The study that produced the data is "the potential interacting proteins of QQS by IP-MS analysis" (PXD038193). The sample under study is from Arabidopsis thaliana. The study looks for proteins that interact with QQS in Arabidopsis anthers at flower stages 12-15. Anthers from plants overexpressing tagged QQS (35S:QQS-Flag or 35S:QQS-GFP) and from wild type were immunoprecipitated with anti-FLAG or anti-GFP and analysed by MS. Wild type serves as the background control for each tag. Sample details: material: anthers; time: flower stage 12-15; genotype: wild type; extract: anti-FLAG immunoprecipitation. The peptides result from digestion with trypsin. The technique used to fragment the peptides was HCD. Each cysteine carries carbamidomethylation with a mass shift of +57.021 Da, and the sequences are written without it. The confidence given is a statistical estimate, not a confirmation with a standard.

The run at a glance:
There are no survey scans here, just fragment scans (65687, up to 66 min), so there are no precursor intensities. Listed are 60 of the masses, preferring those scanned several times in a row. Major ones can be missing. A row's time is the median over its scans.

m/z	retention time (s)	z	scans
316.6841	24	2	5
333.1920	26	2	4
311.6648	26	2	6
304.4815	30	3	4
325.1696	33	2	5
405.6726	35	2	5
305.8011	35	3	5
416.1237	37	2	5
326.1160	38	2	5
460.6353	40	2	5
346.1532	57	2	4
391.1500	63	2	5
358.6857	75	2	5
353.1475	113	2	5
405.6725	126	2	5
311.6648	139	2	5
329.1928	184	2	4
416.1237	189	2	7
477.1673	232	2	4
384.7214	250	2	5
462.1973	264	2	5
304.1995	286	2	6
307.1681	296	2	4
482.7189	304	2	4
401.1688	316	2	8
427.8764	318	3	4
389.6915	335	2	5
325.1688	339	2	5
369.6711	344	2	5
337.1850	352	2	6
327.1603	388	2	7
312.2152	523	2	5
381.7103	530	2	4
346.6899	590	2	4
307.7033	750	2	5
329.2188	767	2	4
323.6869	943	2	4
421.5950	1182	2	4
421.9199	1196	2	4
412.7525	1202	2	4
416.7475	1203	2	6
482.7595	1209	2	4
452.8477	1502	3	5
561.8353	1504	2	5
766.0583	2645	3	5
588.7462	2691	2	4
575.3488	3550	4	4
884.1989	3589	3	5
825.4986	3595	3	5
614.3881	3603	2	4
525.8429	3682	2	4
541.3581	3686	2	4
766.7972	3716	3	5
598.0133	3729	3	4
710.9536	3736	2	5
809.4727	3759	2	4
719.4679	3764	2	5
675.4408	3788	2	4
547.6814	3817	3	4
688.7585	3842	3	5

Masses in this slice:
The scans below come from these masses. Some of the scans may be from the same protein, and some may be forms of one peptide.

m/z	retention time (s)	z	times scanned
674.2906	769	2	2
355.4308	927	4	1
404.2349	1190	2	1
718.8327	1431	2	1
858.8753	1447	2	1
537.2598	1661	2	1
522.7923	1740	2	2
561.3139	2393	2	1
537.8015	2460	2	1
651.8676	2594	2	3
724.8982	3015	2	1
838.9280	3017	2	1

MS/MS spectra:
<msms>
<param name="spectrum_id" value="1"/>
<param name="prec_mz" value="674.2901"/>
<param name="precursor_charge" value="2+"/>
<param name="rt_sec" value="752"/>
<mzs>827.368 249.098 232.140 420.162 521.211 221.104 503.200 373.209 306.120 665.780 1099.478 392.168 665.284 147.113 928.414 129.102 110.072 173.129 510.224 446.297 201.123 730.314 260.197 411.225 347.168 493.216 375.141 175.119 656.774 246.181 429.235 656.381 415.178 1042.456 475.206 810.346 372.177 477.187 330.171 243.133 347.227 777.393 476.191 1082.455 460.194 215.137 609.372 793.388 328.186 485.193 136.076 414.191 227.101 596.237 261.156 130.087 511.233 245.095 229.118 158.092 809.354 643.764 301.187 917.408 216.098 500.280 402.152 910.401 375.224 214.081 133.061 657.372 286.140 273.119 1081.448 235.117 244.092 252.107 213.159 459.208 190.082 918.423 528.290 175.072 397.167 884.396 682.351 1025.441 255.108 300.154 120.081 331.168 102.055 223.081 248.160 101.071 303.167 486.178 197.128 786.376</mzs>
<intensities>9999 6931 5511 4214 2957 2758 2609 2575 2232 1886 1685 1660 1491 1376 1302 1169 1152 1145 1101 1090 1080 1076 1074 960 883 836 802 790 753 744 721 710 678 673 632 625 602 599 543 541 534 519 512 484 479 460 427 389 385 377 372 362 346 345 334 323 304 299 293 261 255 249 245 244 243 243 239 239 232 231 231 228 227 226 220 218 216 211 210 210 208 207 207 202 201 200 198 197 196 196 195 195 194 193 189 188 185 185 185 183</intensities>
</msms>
What it could be: unknown

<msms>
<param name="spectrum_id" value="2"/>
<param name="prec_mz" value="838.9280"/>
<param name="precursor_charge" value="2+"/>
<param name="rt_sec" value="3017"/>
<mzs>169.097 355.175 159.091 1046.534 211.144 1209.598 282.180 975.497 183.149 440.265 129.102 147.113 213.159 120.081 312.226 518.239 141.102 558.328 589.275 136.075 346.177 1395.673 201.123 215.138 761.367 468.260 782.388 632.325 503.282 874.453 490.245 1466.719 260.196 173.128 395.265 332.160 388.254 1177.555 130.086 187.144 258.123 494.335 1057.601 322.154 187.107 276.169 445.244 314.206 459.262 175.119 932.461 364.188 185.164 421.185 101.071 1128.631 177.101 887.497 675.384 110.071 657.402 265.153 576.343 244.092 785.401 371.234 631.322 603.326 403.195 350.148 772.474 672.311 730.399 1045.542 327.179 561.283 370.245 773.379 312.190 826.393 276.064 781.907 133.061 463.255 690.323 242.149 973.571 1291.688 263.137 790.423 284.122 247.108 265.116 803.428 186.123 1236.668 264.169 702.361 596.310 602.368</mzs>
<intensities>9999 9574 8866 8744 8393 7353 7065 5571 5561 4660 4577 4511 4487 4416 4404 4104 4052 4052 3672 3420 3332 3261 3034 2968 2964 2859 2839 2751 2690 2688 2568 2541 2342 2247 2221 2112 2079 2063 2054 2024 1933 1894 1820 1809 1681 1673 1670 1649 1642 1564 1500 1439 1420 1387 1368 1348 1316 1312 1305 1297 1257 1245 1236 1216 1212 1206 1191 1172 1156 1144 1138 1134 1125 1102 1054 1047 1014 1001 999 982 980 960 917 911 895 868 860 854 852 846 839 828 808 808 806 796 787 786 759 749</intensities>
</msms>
What it could be: {"IPAWYATLEEDQLK": 0.99}
Source protein: Valine--tRNA ligase, mitochondrial 1 (TWN2, P93736)
Assigned peaks: 147.113 y1, 260.196 y2, 388.254 y3, 503.282 y4, 632.325 y5, 761.367 y6, 874.453 y7, 975.497 y8, 1046.534 y9, 1209.598 y10, 1395.673 y11, 1466.719 y12, 782.388 y13^2, 211.144 b2, 282.180 b3, 468.260 b4, 631.322 b5, 702.361 b6, 1045.542 b9, 129.102 y1-18, 130.086 y1-17, 370.245 y3-18, 773.379 y13-18^2, 264.169 b3-18, 785.401 b7-18, 183.149 a2, 440.265 a4, 603.326 a5, 141.102 internal PA-28, 169.097 internal PA, 187.144 internal TL-28, 215.138 internal TL, 242.149 internal QL, 244.092 internal DQ, 258.123 internal AW, 322.154 internal WY-28, 350.148 internal WY, 355.175 internal PAW, 421.185 internal AWY, 518.239 internal PAWY, 589.275 internal PAWYA, 690.323 internal PAWYAT, 101.071 immonium Q, 136.075 immonium Y, 159.091 immonium W

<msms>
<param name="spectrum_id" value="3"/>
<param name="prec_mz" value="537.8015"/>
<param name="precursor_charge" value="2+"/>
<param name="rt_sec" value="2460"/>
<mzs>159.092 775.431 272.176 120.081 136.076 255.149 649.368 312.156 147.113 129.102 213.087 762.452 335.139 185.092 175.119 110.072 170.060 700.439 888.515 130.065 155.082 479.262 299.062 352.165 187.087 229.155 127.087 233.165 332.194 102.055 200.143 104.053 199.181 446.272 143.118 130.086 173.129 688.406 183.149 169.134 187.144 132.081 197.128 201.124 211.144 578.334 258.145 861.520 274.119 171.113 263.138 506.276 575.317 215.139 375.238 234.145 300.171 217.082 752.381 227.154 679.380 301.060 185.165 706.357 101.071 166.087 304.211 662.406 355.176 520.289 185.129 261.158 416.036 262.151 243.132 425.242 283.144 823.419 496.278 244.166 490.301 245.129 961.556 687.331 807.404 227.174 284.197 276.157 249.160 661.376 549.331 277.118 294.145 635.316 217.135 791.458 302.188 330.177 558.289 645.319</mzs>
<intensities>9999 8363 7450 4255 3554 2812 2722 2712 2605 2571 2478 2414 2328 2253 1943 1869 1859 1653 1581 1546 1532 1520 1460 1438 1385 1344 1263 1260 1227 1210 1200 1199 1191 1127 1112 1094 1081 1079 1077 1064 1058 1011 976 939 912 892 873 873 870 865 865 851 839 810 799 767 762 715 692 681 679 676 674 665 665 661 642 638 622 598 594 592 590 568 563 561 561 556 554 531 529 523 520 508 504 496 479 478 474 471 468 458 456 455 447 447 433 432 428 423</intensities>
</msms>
What it could be: {"WISLETGLR": 0.98}
Source protein: Valine--tRNA ligase, mitochondrial 1 (TWN2, P93736)
Assigned peaks: 175.119 y1, 446.272 y4, 575.317 y5, 688.406 y6, 775.431 y7, 888.515 y8, 300.171 b2, 558.289 y5-17, 272.176 a2, 102.055 immonium E, 159.092 immonium W
Looks chimeric with: DPVLAVFGQK (2+, m/z 537.30): 147.113 y1, 213.087 b2, 312.156 b3, 332.194 y3, 425.242 b4, 479.262 y4, 496.278 b5, 578.334 y5, 649.368 y6, 762.452 y7, 861.520 y8

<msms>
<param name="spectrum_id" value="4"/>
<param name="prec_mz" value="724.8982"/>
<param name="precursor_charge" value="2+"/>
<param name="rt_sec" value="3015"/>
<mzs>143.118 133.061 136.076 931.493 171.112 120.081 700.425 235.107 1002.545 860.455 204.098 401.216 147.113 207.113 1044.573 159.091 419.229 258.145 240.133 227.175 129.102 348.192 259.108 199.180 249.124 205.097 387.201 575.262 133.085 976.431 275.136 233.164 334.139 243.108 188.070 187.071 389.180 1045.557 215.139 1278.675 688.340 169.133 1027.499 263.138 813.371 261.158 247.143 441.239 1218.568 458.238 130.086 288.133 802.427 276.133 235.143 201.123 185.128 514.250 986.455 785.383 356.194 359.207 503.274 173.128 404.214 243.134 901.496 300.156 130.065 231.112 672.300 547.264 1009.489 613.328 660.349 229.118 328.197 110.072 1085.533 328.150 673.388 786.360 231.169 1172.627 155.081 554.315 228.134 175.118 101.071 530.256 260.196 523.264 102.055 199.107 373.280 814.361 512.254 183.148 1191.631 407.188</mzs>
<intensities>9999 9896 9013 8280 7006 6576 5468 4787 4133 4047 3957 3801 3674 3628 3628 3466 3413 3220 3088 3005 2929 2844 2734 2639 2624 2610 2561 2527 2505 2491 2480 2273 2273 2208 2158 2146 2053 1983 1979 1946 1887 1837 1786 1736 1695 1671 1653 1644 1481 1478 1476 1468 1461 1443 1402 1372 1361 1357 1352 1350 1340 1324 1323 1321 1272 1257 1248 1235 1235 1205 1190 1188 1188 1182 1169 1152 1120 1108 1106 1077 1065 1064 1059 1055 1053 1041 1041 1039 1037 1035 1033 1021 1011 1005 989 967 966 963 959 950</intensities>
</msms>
What it could be: {"AVSFLACPTELIK": 0.99}
Source protein: Mitochondrial carnitine/acylcarnitine carrier-like protein (BOU, Q93XM7)
Assigned peaks: 147.113 y1, 260.196 y2, 373.280 y3, 700.425 y6, 860.455 y7, 931.493 y8, 1044.573 y9, 1191.631 y10, 1278.675 y11, 171.112 b2, 258.145 b3, 129.102 y1-18, 130.086 y1-17, 240.133 b3-18, 387.201 b4-18, 143.118 a2, 328.150 internal PTE, 348.192 internal SFL, 419.229 internal SFLA, 554.315 internal PTELI, 102.055 immonium E, 120.081 immonium F

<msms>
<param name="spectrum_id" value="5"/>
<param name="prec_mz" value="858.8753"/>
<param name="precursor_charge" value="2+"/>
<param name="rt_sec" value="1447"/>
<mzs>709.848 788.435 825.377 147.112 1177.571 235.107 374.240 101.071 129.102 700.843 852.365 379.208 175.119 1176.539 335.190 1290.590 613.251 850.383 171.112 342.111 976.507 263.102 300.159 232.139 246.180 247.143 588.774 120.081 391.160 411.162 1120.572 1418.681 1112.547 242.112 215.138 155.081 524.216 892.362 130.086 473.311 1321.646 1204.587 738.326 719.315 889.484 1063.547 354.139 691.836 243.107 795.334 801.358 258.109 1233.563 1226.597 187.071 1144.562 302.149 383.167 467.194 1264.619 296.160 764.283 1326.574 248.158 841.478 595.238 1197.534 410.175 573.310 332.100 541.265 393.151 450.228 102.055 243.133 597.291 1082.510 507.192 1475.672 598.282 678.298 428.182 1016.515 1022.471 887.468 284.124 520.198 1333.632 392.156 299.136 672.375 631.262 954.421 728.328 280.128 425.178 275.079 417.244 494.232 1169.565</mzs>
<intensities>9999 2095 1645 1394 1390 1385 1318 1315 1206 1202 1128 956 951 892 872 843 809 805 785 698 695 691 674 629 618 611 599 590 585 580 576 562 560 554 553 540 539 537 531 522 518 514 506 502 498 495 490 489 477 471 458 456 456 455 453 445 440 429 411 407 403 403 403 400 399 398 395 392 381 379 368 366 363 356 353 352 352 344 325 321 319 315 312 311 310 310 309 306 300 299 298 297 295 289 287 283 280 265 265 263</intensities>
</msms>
What it could be: {"DFQEDKEPMFDSTK": 0.99}
Source protein: Argininosuccinate lyase, chloroplastic (At5g10920, Q9LEU8)
Assigned peaks: 147.112 y1, 248.158 y2, 335.190 y3, 597.291 y5, 728.328 y6, 825.377 y7, 954.421 y8, 1082.510 y9, 1197.534 y10, 1326.574 y11, 801.358 y13^2, 263.102 b2, 391.160 b3, 520.198 b4, 892.362 b7, 129.102 y1-18, 130.086 y1-17, 719.315 y12-17^2, 235.107 a2, 101.071 immonium Q, 102.055 immonium E, 120.081 immonium F

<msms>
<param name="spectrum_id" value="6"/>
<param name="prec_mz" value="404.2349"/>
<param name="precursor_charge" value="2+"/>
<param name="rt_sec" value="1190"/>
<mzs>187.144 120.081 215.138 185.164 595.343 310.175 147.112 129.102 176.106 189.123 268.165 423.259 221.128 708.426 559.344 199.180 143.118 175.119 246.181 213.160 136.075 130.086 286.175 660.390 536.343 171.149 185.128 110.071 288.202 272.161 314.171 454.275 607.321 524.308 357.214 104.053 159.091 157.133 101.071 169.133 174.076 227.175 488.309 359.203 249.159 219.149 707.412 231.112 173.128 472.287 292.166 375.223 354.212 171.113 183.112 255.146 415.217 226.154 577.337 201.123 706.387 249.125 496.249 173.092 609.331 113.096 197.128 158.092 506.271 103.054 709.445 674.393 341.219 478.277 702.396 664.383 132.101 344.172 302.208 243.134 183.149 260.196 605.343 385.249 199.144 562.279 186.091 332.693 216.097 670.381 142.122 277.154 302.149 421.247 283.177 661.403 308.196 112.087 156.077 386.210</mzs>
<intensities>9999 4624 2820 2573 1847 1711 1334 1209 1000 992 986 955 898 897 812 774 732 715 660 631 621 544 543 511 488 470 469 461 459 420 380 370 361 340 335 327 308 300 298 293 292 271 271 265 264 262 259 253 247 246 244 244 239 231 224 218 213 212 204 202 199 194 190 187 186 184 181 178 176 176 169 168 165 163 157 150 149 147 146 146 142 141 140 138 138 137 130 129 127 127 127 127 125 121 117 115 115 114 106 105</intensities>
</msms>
What it could be: {"FTAIEVK": 0.95}
Source protein: Uncharacterized protein (AN1_LOCUS24596, A0A5S9YAR6)
Assigned peaks: 147.112 y1, 246.181 y2, 375.223 y3, 488.309 y4, 559.344 y5, 660.390 y6, 249.125 b2, 129.102 y1-18, 130.086 y1-17, 357.214 y3-18, 231.112 b2-18, 302.149 b3-18, 221.128 a2, 292.166 a3, 268.165 internal TAI-18, 286.175 internal TAI, 314.171 internal AIE, 415.217 internal TAIE, 120.081 immonium F

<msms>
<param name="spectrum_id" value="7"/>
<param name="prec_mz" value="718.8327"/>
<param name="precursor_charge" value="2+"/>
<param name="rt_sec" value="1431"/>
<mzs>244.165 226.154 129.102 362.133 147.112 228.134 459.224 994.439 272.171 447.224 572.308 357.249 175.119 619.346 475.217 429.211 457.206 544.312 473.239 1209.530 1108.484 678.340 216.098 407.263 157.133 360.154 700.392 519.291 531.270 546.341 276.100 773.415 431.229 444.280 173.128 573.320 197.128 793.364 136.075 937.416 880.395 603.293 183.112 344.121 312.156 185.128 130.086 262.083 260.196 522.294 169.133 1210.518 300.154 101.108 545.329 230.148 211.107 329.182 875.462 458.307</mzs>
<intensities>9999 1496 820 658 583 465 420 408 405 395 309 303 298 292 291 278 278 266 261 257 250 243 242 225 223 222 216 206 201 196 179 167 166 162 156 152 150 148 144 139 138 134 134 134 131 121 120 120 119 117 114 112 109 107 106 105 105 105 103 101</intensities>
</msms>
What it could be: {"INTNGGSDFAGMPR": 0.90}
Source protein: Valine--tRNA ligase, mitochondrial 1 (TWN2, P93736)
Assigned peaks: 175.119 y1, 272.171 y2, 531.270 y5, 678.340 y6, 793.364 y7, 880.395 y8, 937.416 y9, 994.439 y10, 1108.484 y11, 1209.530 y12, 228.134 b2, 329.182 b3, 211.107 b2-17, 312.156 b3-17

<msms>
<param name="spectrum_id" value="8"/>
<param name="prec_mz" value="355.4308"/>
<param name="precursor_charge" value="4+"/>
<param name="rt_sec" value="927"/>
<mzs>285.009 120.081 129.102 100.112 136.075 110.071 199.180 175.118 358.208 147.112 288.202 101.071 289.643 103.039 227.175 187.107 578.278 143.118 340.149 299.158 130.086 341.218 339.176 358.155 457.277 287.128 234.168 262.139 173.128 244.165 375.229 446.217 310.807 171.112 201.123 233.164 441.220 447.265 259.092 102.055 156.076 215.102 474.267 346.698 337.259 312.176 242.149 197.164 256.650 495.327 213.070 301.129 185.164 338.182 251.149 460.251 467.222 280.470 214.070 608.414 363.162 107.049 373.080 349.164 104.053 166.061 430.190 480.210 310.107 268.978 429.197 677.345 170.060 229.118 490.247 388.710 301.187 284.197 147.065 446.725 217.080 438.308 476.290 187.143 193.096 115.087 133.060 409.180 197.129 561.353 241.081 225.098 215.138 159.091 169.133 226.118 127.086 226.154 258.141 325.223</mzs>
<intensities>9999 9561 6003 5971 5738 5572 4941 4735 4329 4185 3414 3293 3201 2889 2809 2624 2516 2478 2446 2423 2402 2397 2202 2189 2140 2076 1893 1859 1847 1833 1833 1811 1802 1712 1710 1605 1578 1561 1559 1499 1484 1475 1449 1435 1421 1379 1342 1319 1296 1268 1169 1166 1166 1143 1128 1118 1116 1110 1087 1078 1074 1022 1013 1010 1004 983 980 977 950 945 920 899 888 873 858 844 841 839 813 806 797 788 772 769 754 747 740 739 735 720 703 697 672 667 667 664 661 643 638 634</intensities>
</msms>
What it could be: {"EEVAVDVVHEHR": 0.99}
Source protein: Uncharacterized protein (AN1_LOCUS24596, A0A5S9YAR6)
Assigned peaks: 175.118 y1, 312.176 y2, 441.220 y3, 578.278 y4, 289.643 y4^2, 677.345 y5, 339.176 y5^2, 388.710 y6^2, 259.092 b2, 358.155 b3, 429.197 b4, 241.081 b2-18, 340.149 b3-18, 102.055 a1, 110.071 immonium H
Looks chimeric with: AVKPVLVGGPK (3+, m/z 355.57): 147.112 y1, 171.112 b2, 244.165 y2, 301.187 y3, 358.208 y4, 457.277 y5, 495.327 b5, 608.414 b6

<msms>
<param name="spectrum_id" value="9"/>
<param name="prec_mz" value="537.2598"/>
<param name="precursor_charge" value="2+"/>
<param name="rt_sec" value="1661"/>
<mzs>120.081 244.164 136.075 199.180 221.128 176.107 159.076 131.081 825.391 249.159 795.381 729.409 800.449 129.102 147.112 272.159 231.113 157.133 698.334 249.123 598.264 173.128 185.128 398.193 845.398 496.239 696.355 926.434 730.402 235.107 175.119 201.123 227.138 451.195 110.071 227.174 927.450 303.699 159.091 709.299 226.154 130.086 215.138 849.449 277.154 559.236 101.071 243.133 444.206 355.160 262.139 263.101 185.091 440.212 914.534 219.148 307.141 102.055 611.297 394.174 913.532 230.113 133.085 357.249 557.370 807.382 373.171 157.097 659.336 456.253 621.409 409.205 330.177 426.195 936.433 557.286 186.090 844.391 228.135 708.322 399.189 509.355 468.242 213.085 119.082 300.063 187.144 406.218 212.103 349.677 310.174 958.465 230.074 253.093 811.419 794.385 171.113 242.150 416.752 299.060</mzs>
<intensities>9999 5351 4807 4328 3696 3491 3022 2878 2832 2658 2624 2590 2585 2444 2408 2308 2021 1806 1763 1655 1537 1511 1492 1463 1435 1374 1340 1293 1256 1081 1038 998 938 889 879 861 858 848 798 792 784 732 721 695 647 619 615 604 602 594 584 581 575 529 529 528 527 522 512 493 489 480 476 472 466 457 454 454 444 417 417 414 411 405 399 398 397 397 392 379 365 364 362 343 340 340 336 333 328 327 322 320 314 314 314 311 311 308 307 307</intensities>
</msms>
What it could be: {"FTESISFDK": 0.99}
Source protein: Argininosuccinate lyase, chloroplastic (At5g10920, Q9LEU8)
Assigned peaks: 147.112 y1, 262.139 y2, 409.205 y3, 496.239 y4, 696.355 y6, 825.391 y7, 926.434 y8, 249.123 b2, 129.102 y1-18, 130.086 y1-17, 807.382 y7-18, 231.113 b2-18, 221.128 a2, 102.055 immonium E, 120.081 immonium F

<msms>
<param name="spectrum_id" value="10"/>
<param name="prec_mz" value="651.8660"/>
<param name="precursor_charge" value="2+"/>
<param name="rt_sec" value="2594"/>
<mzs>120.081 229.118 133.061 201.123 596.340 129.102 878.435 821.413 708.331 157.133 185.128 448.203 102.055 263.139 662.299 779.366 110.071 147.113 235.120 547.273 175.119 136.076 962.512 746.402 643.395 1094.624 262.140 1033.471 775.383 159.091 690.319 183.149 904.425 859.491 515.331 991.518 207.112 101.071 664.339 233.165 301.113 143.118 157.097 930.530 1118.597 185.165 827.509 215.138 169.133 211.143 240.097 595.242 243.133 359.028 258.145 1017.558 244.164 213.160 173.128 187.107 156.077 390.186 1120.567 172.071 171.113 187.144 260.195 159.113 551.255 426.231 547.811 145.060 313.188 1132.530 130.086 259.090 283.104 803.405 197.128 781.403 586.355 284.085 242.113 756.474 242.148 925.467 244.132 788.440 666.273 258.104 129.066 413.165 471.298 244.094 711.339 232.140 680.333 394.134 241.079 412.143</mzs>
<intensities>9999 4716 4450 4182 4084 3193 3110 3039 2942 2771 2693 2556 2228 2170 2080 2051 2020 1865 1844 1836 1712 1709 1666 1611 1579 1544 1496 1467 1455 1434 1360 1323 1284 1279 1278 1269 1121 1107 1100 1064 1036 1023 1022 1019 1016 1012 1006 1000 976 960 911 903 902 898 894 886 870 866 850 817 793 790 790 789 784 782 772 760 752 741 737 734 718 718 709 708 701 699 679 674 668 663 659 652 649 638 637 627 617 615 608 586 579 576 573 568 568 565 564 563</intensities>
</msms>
What it could be: {"ALTSAIEDTIIR": 0.85}
Source protein: Valine--tRNA ligase, mitochondrial 1 (TWN2, P93736)
Assigned peaks: 175.119 y1, 746.402 y6, 859.491 y7, 930.530 y8, 1017.558 y9, 1118.597 y10, 185.128 b2, 426.231 b5-18, 157.133 a2, 102.055 immonium E

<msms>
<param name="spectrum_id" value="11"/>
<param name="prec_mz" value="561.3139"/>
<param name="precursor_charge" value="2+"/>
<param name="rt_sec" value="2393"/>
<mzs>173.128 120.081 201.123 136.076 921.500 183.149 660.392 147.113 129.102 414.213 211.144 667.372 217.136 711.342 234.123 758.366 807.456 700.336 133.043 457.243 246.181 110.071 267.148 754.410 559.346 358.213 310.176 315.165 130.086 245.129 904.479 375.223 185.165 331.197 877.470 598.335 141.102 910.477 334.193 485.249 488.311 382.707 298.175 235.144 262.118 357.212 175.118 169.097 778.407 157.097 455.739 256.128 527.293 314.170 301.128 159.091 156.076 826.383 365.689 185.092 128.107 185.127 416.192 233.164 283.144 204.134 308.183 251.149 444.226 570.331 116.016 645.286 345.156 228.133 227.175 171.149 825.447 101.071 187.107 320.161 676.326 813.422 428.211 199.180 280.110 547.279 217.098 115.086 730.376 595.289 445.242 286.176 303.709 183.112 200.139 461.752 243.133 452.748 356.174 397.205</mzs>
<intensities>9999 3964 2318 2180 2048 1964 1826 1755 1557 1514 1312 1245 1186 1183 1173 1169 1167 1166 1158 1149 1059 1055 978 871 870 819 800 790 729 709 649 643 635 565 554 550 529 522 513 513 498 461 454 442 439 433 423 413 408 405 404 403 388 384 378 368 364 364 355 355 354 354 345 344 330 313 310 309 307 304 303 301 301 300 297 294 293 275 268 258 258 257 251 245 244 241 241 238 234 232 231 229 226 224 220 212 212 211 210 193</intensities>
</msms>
Against scan 6, the neutral mass is about 314.16 Da heavier. Shared peaks include that scan's y1, y2, y3, y4, y5 and y6.
What it could be: {"SLNFTAIEVK": 0.99}
Source protein: Uncharacterized protein (AN1_LOCUS24596, A0A5S9YAR6)
Assigned peaks: 147.113 y1, 246.181 y2, 375.223 y3, 488.311 y4, 559.346 y5, 660.392 y6, 807.456 y7, 921.500 y8, 201.123 b2, 315.165 b3, 129.102 y1-18, 130.086 y1-17, 357.212 y3-18, 904.479 y8-17, 183.112 b2-18, 444.226 b4-18, 730.376 b7-17, 173.128 a2, 185.127 internal AI, 200.139 internal LN-28, 228.133 internal LN, 234.123 internal NF-28, 243.133 internal IE, 262.118 internal NF, 286.176 internal TAI, 314.170 internal AIE, 320.161 internal FTA, 120.081 immonium F

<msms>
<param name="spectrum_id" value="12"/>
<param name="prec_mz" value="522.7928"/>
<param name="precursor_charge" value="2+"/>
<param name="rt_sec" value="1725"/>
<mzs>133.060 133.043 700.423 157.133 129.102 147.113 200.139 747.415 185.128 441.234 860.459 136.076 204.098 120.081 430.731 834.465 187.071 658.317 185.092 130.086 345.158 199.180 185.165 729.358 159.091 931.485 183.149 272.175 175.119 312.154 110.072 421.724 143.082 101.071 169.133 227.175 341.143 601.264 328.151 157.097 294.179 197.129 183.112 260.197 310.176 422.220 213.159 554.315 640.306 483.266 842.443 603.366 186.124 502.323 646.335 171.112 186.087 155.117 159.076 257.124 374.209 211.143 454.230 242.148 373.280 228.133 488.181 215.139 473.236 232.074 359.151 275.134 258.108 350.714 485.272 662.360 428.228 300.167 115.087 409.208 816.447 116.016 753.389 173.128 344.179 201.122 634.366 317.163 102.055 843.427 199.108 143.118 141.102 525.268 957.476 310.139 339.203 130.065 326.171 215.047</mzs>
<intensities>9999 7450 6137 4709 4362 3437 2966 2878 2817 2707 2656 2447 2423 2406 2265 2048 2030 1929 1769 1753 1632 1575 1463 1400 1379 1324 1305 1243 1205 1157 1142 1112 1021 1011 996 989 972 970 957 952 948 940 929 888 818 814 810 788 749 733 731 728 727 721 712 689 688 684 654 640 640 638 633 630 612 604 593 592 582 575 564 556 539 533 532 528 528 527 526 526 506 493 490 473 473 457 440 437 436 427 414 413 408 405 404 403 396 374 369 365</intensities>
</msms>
Relative to scan 4, the neutral mass is about 404.21 Da lighter. Recurring here: scan 4's y1, y2, y3, y6, y7 and y8.
What it could be: {"LACPTELIK": 0.99}
Source protein: Mitochondrial carnitine/acylcarnitine carrier-like protein (BOU, Q93XM7)
Assigned peaks: 147.113 y1, 260.197 y2, 373.280 y3, 502.323 y4, 603.366 y5, 700.423 y6, 350.714 y6^2, 860.459 y7, 430.731 y7^2, 931.485 y8, 185.128 b2, 345.158 b3, 129.102 y1-18, 130.086 y1-17, 842.443 y7-18, 843.427 y7-17, 421.724 y7-18^2, 422.220 y7-17^2, 157.133 a2, 317.163 a3, 310.139 internal PTE-18, 326.171 internal TEL-18, 328.151 internal PTE, 344.179 internal TEL, 441.234 internal PTEL, 488.181 internal CPTE, 554.315 internal PTELI, 102.055 immonium E, 133.043 immonium C(cam)

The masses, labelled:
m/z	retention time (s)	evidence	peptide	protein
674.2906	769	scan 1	unknown	-
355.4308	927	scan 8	EEVAVDVVHEHR	Uncharacterized protein (A0A5S9YAR6)
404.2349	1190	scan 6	FTAIEVK	Uncharacterized protein (A0A5S9YAR6)
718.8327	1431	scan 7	INTNGGSDFAGMPR	TWN2
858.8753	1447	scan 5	DFQEDKEPMFDSTK	At5g10920
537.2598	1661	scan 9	FTESISFDK	At5g10920
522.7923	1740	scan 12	LACPTELIK	BOU
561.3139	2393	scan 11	SLNFTAIEVK	Uncharacterized protein (A0A5S9YAR6)
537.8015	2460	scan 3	WISLETGLR	TWN2
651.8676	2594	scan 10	ALTSAIEDTIIR	TWN2
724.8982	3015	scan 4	AVSFLACPTELIK	BOU
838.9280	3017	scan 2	IPAWYATLEEDQLK	TWN2

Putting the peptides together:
- Scans 2, 3, 7 and 10: 4 peptides of Valine--tRNA ligase, mitochondrial 1 (TWN2, P93736). These scans cover residues 188-199, 453-466, 567-580 and 885-893 of its 1108 residues.
- Scans 4 and 12: 2 peptides of Mitochondrial carnitine/acylcarnitine carrier-like protein (BOU, Q93XM7). These scans cover residues 117-129 of its 300 residues.
- Scans 5 and 9: 2 peptides of Argininosuccinate lyase, chloroplastic (At5g10920, Q9LEU8). These scans cover residues 76-84 and 376-389 of its 517 residues.
- Scans 6, 8 and 11: 3 peptides of Uncharacterized protein (AN1_LOCUS24596, A0A5S9YAR6). These scans cover residues 68-77 and 216-227 of its 455 residues.